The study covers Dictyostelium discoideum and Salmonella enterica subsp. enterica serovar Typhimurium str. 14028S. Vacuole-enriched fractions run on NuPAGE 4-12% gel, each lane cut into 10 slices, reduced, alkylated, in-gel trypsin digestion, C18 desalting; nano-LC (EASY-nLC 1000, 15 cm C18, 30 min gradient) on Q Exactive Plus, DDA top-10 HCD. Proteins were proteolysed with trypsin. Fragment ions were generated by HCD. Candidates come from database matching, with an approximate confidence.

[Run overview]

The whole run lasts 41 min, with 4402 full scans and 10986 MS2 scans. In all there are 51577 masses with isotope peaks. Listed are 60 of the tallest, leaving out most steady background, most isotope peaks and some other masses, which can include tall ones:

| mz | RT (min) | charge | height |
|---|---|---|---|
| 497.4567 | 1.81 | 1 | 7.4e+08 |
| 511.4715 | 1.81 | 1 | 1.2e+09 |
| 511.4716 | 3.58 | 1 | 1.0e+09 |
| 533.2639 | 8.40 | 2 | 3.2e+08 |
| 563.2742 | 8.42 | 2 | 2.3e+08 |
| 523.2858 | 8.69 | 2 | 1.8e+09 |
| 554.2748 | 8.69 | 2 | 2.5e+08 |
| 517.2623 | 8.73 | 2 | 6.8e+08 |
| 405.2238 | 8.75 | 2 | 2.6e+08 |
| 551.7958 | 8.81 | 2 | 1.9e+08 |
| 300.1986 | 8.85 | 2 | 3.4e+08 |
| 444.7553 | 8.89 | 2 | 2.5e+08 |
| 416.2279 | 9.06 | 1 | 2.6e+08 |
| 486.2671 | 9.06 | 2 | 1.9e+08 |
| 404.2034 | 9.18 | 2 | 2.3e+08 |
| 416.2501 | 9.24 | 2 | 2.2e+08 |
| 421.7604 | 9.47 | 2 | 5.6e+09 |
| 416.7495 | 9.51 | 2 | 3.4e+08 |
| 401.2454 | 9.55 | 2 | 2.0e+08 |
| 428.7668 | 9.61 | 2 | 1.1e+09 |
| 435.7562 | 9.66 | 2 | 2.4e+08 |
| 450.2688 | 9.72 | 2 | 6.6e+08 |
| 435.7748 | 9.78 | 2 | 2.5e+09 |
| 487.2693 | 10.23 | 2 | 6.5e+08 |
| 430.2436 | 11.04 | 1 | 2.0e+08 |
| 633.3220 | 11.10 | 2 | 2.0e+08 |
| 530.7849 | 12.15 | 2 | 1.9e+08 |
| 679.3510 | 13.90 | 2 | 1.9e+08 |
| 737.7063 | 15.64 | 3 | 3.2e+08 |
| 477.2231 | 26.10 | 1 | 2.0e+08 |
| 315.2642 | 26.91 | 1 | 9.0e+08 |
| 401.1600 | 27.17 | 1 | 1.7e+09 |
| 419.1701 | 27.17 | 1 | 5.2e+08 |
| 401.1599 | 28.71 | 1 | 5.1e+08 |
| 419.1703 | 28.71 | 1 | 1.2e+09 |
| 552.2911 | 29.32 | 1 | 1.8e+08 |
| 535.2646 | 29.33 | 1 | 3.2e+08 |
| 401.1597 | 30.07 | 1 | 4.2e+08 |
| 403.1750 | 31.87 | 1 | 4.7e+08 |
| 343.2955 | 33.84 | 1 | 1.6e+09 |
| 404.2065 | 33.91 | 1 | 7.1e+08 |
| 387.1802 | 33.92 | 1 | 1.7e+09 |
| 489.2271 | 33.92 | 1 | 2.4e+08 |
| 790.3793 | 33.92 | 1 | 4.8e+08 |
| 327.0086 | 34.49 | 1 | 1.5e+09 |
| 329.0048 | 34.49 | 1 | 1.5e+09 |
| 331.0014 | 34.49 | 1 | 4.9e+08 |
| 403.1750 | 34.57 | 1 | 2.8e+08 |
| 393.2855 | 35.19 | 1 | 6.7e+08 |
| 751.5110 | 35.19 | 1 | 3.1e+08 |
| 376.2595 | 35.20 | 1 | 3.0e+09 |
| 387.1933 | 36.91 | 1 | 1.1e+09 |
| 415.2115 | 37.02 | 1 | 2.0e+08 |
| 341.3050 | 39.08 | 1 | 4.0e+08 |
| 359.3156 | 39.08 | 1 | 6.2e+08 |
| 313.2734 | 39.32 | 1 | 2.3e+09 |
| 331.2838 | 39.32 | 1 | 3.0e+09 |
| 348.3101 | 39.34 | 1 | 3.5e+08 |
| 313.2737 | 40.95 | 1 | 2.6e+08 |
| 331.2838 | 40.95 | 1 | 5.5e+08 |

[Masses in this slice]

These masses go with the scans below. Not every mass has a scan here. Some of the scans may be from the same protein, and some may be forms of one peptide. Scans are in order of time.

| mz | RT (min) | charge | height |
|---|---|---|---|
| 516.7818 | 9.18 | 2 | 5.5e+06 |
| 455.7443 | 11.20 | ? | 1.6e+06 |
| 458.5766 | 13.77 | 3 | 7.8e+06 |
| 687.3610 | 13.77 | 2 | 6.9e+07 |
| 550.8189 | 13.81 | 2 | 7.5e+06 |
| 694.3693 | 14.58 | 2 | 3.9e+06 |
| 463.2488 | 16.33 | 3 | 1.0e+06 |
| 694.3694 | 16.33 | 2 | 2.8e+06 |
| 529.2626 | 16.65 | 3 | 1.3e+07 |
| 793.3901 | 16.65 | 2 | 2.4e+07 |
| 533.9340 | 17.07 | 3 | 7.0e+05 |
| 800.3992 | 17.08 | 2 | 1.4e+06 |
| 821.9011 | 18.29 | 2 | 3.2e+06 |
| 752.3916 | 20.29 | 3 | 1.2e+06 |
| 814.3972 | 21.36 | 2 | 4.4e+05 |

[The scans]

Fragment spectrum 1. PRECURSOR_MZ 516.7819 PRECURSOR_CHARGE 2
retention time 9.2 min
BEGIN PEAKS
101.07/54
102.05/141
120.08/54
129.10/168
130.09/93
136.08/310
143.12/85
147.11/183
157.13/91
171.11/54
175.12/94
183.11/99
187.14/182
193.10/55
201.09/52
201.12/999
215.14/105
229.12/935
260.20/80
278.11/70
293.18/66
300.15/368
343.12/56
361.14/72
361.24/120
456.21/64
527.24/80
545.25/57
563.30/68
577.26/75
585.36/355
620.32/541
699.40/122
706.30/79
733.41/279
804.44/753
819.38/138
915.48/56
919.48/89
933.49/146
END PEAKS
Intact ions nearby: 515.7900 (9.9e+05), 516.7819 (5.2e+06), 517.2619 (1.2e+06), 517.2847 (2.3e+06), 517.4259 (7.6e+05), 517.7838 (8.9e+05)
Call: VEALGSDTIK
Match confidence: high, 99%
Runners-up: n/a
Peak assignments: [(102.05, "E immonium"), (129.10, "y1-H2O"), (130.09, "y1-NH3"), (143.12, "LG-CO internal"), (147.11, "y1"), (171.11, "LG internal"), (187.14, "TI-CO internal"), (201.09, "EA internal"), (201.12, "a2"), (215.14, "TI internal"), (229.12, "b2"), (260.20, "y2"), (300.15, "b3"), (361.14, "GSDT internal"), (361.24, "y3"), (563.30, "y5"), (620.32, "y6"), (733.41, "y7"), (804.44, "y8"), (915.48, "y9-H2O"), (933.49, "y9")]

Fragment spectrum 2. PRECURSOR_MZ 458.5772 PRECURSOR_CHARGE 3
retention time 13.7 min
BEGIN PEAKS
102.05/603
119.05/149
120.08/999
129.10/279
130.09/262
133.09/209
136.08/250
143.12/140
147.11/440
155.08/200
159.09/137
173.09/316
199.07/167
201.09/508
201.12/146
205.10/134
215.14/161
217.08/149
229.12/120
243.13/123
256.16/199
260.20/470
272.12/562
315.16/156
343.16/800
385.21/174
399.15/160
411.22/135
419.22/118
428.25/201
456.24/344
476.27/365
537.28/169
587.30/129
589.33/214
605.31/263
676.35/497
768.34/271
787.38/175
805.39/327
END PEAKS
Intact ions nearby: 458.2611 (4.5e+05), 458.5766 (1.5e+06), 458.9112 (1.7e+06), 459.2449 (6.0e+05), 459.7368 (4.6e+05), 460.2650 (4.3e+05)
Call: AEAAIIEAESEIK
Match confidence: high, 99%
Runners-up: n/a
Peak assignments: [(102.05, "E immonium"), (129.10, "y1-H2O"), (130.09, "y1-NH3"), (147.11, "y1"), (173.09, "a2"), (199.07, "ES-H2O internal"), (201.09, "b2"), (215.14, "IE-CO internal"), (217.08, "ES internal"), (243.13, "IE internal"), (256.16, "AAI internal"), (260.20, "y2"), (272.12, "b3"), (315.16, "a4"), (343.16, "b4"), (385.21, "EAAI internal"), (428.25, "a5"), (456.24, "b5"), (476.27, "y4"), (587.30, "y5-H2O"), (605.31, "y5"), (676.35, "y6"), (787.38, "y7-H2O"), (805.39, "y7")]

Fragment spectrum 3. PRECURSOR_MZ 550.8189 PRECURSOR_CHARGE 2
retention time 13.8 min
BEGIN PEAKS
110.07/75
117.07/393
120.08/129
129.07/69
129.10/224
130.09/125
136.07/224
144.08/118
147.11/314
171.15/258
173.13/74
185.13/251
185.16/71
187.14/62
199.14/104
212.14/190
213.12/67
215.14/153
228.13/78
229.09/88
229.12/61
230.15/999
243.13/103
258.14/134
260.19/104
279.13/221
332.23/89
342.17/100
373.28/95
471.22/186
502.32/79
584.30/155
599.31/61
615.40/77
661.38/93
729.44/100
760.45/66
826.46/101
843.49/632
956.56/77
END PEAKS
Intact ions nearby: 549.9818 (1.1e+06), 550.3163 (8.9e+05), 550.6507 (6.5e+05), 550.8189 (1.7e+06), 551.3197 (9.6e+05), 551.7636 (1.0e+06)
Call: [Carbamidomethyl]-SLNNLELIK
Match confidence: medium, 70%
Runners-up: n/a
Peak assignments: [(117.07, "a1"), (129.10, "y1-H2O"), (130.09, "y1-NH3"), (147.11, "y1"), (215.14, "LE-CO internal"), (228.13, "LN internal"), (229.09, "NN internal"), (230.15, "a2"), (243.13, "LE internal"), (258.14, "b2"), (260.19, "y2"), (342.17, "LNN internal"), (373.28, "y3"), (471.22, "NNLE internal"), (502.32, "y4"), (599.31, "b5"), (615.40, "y5"), (729.44, "y6"), (826.46, "y7-NH3"), (843.49, "y7"), (956.56, "y8")]

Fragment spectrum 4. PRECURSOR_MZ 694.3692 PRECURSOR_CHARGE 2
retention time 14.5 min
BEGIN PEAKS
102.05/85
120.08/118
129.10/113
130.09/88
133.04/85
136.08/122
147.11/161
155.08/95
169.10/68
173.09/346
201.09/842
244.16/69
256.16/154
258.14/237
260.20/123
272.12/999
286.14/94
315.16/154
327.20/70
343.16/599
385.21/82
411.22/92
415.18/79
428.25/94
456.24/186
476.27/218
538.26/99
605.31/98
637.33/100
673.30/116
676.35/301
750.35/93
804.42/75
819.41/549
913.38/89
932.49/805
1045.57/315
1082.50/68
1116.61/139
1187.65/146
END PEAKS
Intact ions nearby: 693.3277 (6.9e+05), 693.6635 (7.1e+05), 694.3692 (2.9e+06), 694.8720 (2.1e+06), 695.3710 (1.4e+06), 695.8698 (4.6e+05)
Relative to scan 2, this peptide measures about 14.01 Da heavier. Shared peaks include scan 2's b3, b4, b5, y1, y2, y4, y5 and y6. Moved by the same mass: scan 2's y7 to 819.41.
Call: AEAAIIE[Methyl]AESEIK
Match confidence: fairly high, 90%
Runners-up: n/a
Peak assignments: [(102.05, "E immonium"), (129.10, "y1-H2O"), (130.09, "y1-NH3"), (147.11, "y1"), (173.09, "a2"), (201.09, "b2"), (256.16, "AAI internal"), (260.20, "y2"), (272.12, "b3"), (315.16, "a4"), (343.16, "b4"), (385.21, "EAAI internal"), (428.25, "a5"), (456.24, "b5"), (476.27, "y4"), (605.31, "y5"), (676.35, "y6"), (819.41, "y7"), (932.49, "y8"), (1045.57, "y9"), (1116.61, "y10"), (1187.65, "y11")]

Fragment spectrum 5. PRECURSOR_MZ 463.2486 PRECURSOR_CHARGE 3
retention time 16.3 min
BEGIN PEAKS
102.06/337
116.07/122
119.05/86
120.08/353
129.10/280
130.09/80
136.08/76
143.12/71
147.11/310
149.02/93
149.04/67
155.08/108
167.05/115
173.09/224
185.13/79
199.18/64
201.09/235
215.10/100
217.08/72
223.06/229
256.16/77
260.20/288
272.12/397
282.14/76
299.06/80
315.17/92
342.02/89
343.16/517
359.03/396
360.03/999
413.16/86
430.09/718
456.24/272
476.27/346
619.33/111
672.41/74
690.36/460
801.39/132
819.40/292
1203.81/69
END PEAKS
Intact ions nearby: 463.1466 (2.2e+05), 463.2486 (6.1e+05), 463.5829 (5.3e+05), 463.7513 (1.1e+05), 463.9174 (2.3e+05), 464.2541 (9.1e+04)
The same neutral mass as scan 4, in a different charge state, but 2 min later. A modification may sit on another residue here, which would move the fragments between the two sites. Recurring here: scan 4's b2, b3, b4, b5, y1, y2, y4 and y7.
Call: AEAAIIEAE[Methyl]SEIK
Match confidence: fairly high, 90%
Runners-up: n/a
Peak assignments: [(102.06, "E immonium"), (129.10, "y1-H2O"), (130.09, "y1-NH3"), (147.11, "y1"), (173.09, "a2"), (185.13, "AI internal"), (201.09, "b2"), (215.10, "AE[Methyl] internal"), (217.08, "SE internal"), (256.16, "AAI internal"), (260.20, "y2"), (272.12, "b3"), (315.17, "a4"), (343.16, "b4"), (456.24, "b5"), (476.27, "y4"), (619.33, "y5"), (690.36, "y6"), (801.39, "y7-H2O"), (819.40, "y7")]

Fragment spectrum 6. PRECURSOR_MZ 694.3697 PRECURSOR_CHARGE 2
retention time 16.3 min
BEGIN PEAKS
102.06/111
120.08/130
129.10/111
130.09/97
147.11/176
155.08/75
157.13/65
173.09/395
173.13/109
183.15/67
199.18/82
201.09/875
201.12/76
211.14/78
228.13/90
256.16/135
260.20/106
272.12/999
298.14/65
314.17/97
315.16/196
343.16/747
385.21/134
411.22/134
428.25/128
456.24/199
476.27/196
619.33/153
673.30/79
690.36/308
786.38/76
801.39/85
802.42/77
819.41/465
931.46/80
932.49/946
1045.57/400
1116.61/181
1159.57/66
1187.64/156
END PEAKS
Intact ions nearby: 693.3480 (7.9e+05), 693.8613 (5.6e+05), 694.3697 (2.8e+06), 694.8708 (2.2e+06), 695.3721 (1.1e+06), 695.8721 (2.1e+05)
The same neutral mass as scan 5, at another charge and at about the same time. The peaks in common include that scan's b4, b5, y1, y2, y4, y5, y6 and y7.
Call: AEAAIIEAE[Methyl]SEIK
Match confidence: fairly high, 90%
Runners-up: n/a
Peak assignments: [(102.06, "E immonium"), (129.10, "y1-H2O"), (130.09, "y1-NH3"), (147.11, "y1"), (173.09, "a2"), (201.09, "b2"), (256.16, "AAI internal"), (260.20, "y2"), (272.12, "b3"), (314.17, "IEA internal"), (315.16, "a4"), (343.16, "b4"), (385.21, "EAAI internal"), (428.25, "a5"), (456.24, "b5"), (476.27, "y4"), (619.33, "y5"), (690.36, "y6"), (801.39, "y7-H2O"), (819.41, "y7"), (932.49, "y8"), (1045.57, "y9"), (1116.61, "y10"), (1187.64, "y11")]

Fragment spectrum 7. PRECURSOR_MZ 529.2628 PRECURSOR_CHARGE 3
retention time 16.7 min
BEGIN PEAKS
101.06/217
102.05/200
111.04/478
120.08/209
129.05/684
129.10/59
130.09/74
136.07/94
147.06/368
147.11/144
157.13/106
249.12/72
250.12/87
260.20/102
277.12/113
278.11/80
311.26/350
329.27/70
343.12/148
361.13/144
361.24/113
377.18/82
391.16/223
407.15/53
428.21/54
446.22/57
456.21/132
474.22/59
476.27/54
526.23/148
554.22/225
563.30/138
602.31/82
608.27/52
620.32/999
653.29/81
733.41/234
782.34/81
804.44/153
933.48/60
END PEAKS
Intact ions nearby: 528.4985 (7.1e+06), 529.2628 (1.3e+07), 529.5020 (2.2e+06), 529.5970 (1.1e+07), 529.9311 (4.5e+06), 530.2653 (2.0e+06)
Compared with scan 1, this peptide measures about 553.22 Da heavier. Shared peaks include scan 1's y1, y2, y3, y5, y6, y7, y8 and y9. Shifted by that mass: scan 1's b2 to 782.34 (b6 here).
Call: FENYVEALGSDTIK
Match confidence: high, 99%
Runners-up: n/a
Peak assignments: [(102.05, "E immonium"), (120.08, "F immonium"), (129.10, "y1-H2O"), (130.09, "y1-NH3"), (136.07, "Y immonium"), (147.11, "y1"), (249.12, "a2"), (250.12, "NY-CO internal"), (260.20, "y2"), (277.12, "b2"), (278.11, "NY internal"), (361.13, "GSDT internal"), (361.24, "y3"), (377.18, "NYV internal"), (391.16, "b3"), (407.15, "ENY internal"), (476.27, "y4"), (526.23, "a4"), (554.22, "b4"), (563.30, "y5"), (602.31, "y6-H2O"), (620.32, "y6"), (653.29, "b5"), (733.41, "y7"), (782.34, "b6"), (804.44, "y8"), (933.48, "y9")]

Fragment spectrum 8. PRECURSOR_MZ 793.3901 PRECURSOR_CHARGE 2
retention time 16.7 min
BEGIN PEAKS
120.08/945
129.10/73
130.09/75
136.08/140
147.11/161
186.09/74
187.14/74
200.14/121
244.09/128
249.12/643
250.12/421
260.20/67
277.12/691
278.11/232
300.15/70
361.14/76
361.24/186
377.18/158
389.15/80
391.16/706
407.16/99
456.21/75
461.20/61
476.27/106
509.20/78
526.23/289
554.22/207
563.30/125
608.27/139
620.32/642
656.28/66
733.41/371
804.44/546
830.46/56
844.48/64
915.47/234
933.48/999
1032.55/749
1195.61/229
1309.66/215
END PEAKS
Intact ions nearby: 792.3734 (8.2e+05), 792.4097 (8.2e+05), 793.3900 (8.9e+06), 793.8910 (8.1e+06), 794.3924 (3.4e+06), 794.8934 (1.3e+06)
The same neutral mass as scan 7, in a different charge state and at about the same time. The peaks in common include scan 7's y2, y3, y4, y5, y6, y7, y8 and y9.
Call: FENYVEALGSDTIK
Match confidence: high, 99%
Runners-up: n/a
Peak assignments: [(120.08, "F immonium"), (129.10, "y1-H2O"), (130.09, "y1-NH3"), (136.08, "Y immonium"), (147.11, "y1"), (244.09, "EN internal"), (249.12, "a2"), (250.12, "NY-CO internal"), (260.20, "y2"), (277.12, "b2"), (278.11, "NY internal"), (300.15, "VEA internal"), (361.14, "GSDT internal"), (361.24, "y3"), (377.18, "NYV internal"), (389.15, "ENY-H2O internal"), (391.16, "b3"), (407.16, "ENY internal"), (476.27, "y4"), (526.23, "a4"), (554.22, "b4"), (563.30, "y5"), (620.32, "y6"), (733.41, "y7"), (804.44, "y8"), (915.47, "y9-H2O"), (933.48, "y9"), (1032.55, "y10"), (1195.61, "y11"), (1309.66, "y12")]

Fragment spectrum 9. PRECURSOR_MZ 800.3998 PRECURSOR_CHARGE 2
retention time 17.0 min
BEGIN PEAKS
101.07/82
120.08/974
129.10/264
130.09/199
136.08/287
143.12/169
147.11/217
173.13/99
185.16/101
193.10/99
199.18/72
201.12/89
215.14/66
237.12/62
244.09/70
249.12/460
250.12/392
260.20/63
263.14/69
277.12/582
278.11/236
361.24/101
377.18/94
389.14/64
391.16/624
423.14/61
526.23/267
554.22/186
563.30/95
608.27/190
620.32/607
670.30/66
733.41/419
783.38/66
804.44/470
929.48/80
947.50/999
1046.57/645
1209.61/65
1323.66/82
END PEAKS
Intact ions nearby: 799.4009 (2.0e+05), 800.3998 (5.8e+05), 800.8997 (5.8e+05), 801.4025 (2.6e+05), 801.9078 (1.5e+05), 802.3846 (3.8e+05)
Against scan 7, this peptide measures about 14.02 Da heavier. The peaks in common include scan 7's b4, y1, y2, y3, y5, y6, y7 and y8. Moved by the same mass: scan 7's y9 to 947.50.
Call: FENYVE[Methyl]ALGSDTIK
Match confidence: fairly high, 90%
Runners-up: n/a
Peak assignments: [(120.08, "F immonium"), (129.10, "y1-H2O"), (130.09, "y1-NH3"), (136.08, "Y immonium"), (147.11, "y1"), (215.14, "TI internal"), (244.09, "EN internal"), (249.12, "a2"), (250.12, "NY-CO internal"), (260.20, "y2"), (263.14, "YV internal"), (277.12, "b2"), (278.11, "NY internal"), (361.24, "y3"), (377.18, "NYV internal"), (391.16, "b3"), (526.23, "a4"), (554.22, "b4"), (563.30, "y5"), (620.32, "y6"), (733.41, "y7"), (804.44, "y8"), (929.48, "y9-H2O"), (947.50, "y9"), (1046.57, "y10")]

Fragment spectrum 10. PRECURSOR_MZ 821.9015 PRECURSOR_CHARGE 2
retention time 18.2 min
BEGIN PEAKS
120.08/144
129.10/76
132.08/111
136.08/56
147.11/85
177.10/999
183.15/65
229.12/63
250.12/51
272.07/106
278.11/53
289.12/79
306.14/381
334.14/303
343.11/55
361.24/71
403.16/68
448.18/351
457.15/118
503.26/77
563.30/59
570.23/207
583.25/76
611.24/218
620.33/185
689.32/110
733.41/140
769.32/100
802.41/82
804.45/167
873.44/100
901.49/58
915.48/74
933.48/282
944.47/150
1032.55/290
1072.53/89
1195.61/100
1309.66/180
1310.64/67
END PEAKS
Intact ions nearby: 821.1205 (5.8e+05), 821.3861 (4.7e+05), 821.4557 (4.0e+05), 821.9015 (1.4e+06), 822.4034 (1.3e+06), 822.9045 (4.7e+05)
Compared with scan 7, this peptide measures about 57.02 Da heavier. Shared peaks include scan 7's y1, y3, y5, y6, y7, y8 and y9. Moved by the same mass: that scan's b2 to 334.14, b3 to 448.18, b4 to 611.24.
Call: [Carbamidomethyl]-FENYVEALGSDTIK
Match confidence: low, 60%
Runners-up: FE[Carbamidomethyl]NYVEALGSDTIK, very low, 15%
Localization is not certain.
Peak assignments for the leading candidate: [(120.08, "F immonium"), (129.10, "y1-H2O"), (136.08, "Y immonium"), (147.11, "y1"), (177.10, "a1"), (229.12, "VE internal"), (250.12, "NY-CO internal"), (278.11, "NY internal"), (306.14, "a2"), (334.14, "b2"), (361.24, "y3"), (448.18, "b3"), (563.30, "y5"), (583.25, "a4"), (611.24, "b4"), (620.33, "y6"), (733.41, "y7"), (804.45, "y8"), (915.48, "y9-H2O"), (933.48, "y9"), (1032.55, "y10"), (1195.61, "y11"), (1309.66, "y12")]

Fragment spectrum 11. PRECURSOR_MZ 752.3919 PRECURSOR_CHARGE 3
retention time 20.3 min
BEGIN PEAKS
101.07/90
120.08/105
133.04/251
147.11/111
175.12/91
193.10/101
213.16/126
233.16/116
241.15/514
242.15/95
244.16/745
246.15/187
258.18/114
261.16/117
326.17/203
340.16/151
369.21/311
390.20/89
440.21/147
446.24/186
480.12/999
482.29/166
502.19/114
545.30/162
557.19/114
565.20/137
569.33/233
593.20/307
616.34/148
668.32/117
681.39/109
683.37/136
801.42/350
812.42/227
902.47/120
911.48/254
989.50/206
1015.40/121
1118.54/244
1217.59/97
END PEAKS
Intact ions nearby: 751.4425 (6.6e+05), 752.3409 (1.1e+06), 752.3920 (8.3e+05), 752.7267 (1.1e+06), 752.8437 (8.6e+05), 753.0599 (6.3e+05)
Call: [Formyl]-LVQLQAQSAAVESTGQAVAEAR
Match confidence: fairly high, 85%
Runners-up: n/a
Peak assignments: [(101.07, "Q immonium"), (175.12, "y1"), (213.16, "a2"), (241.15, "b2"), (242.15, "AAV internal"), (246.15, "y2"), (369.21, "b3"), (446.24, "y4"), (482.29, "b4"), (545.30, "y5"), (616.34, "y6"), (681.39, "b6"), (801.42, "y8"), (902.47, "y9"), (989.50, "y10"), (1118.54, "y11")]

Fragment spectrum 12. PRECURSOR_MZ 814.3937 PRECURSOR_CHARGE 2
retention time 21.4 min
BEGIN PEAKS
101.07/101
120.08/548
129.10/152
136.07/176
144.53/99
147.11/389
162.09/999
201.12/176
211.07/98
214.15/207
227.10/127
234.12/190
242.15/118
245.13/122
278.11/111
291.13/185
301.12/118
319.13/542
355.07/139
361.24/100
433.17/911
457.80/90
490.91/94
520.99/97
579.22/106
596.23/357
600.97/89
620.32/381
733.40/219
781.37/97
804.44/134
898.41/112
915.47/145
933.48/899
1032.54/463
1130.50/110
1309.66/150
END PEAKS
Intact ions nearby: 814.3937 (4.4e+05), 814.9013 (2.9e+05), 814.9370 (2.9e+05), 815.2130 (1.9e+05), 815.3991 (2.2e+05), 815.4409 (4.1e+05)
Relative to scan 7, this peptide measures about 42.01 Da heavier. Recurring here: that scan's y1, y3, y6, y7, y8 and y9. Shifted by that mass: scan 7's b2 to 319.13, b3 to 433.17, b4 to 596.23.
Call: [Acetyl]-FENYVEALGSDTIK
Match confidence: fairly high, 85%
Runners-up: n/a
Peak assignments: [(120.08, "F immonium"), (129.10, "y1-H2O"), (136.07, "Y immonium"), (147.11, "y1"), (162.09, "a1"), (242.15, "ALG internal"), (278.11, "NY internal"), (291.13, "a2"), (301.12, "b2-H2O"), (319.13, "b2"), (361.24, "y3"), (433.17, "b3"), (596.23, "b4"), (620.32, "y6"), (733.40, "y7"), (804.44, "y8"), (915.47, "y9-H2O"), (933.48, "y9"), (1032.54, "y10"), (1309.66, "y12")]

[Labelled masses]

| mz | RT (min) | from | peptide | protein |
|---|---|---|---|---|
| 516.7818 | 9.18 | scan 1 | VEALGSDTIK | mvpB |
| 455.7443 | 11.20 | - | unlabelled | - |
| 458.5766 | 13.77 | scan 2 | AEAAIIEAESEIK | mvpB |
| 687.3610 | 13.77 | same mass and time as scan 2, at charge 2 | AEAAIIEAESEIK | mvpB |
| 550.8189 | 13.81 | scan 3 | [Carbamidomethyl]-SLNNLELIK (uncertain) | mvpB, if the peptide is right |
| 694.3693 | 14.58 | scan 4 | AEAAIIE[Methyl]AESEIK | mvpB |
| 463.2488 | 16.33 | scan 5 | AEAAIIEAE[Methyl]SEIK | mvpB |
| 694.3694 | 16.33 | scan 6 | AEAAIIEAE[Methyl]SEIK | mvpB |
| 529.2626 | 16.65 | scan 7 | FENYVEALGSDTIK | mvpB |
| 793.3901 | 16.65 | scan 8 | FENYVEALGSDTIK | mvpB |
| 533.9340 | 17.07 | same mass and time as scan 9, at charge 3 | FENYVE[Methyl]ALGSDTIK | mvpB |
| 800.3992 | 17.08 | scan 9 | FENYVE[Methyl]ALGSDTIK | mvpB |
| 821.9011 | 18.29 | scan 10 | [Carbamidomethyl]-FENYVEALGSDTIK (uncertain) | mvpB, if the peptide is right |
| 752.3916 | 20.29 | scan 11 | [Formyl]-LVQLQAQSAAVESTGQAVAEAR | mvpB |
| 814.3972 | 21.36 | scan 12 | [Acetyl]-FENYVEALGSDTIK | mvpB |

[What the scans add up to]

- Scans 1, 2, 4, 5, 6, 7, 8, 9, 11 and 12: 4 peptides of Major vault protein beta (mvpB, P54659). These scans cover residues 692-713, 716-728 and 781-794 of its 846 residues. Scans 3 and 10 may belong here too.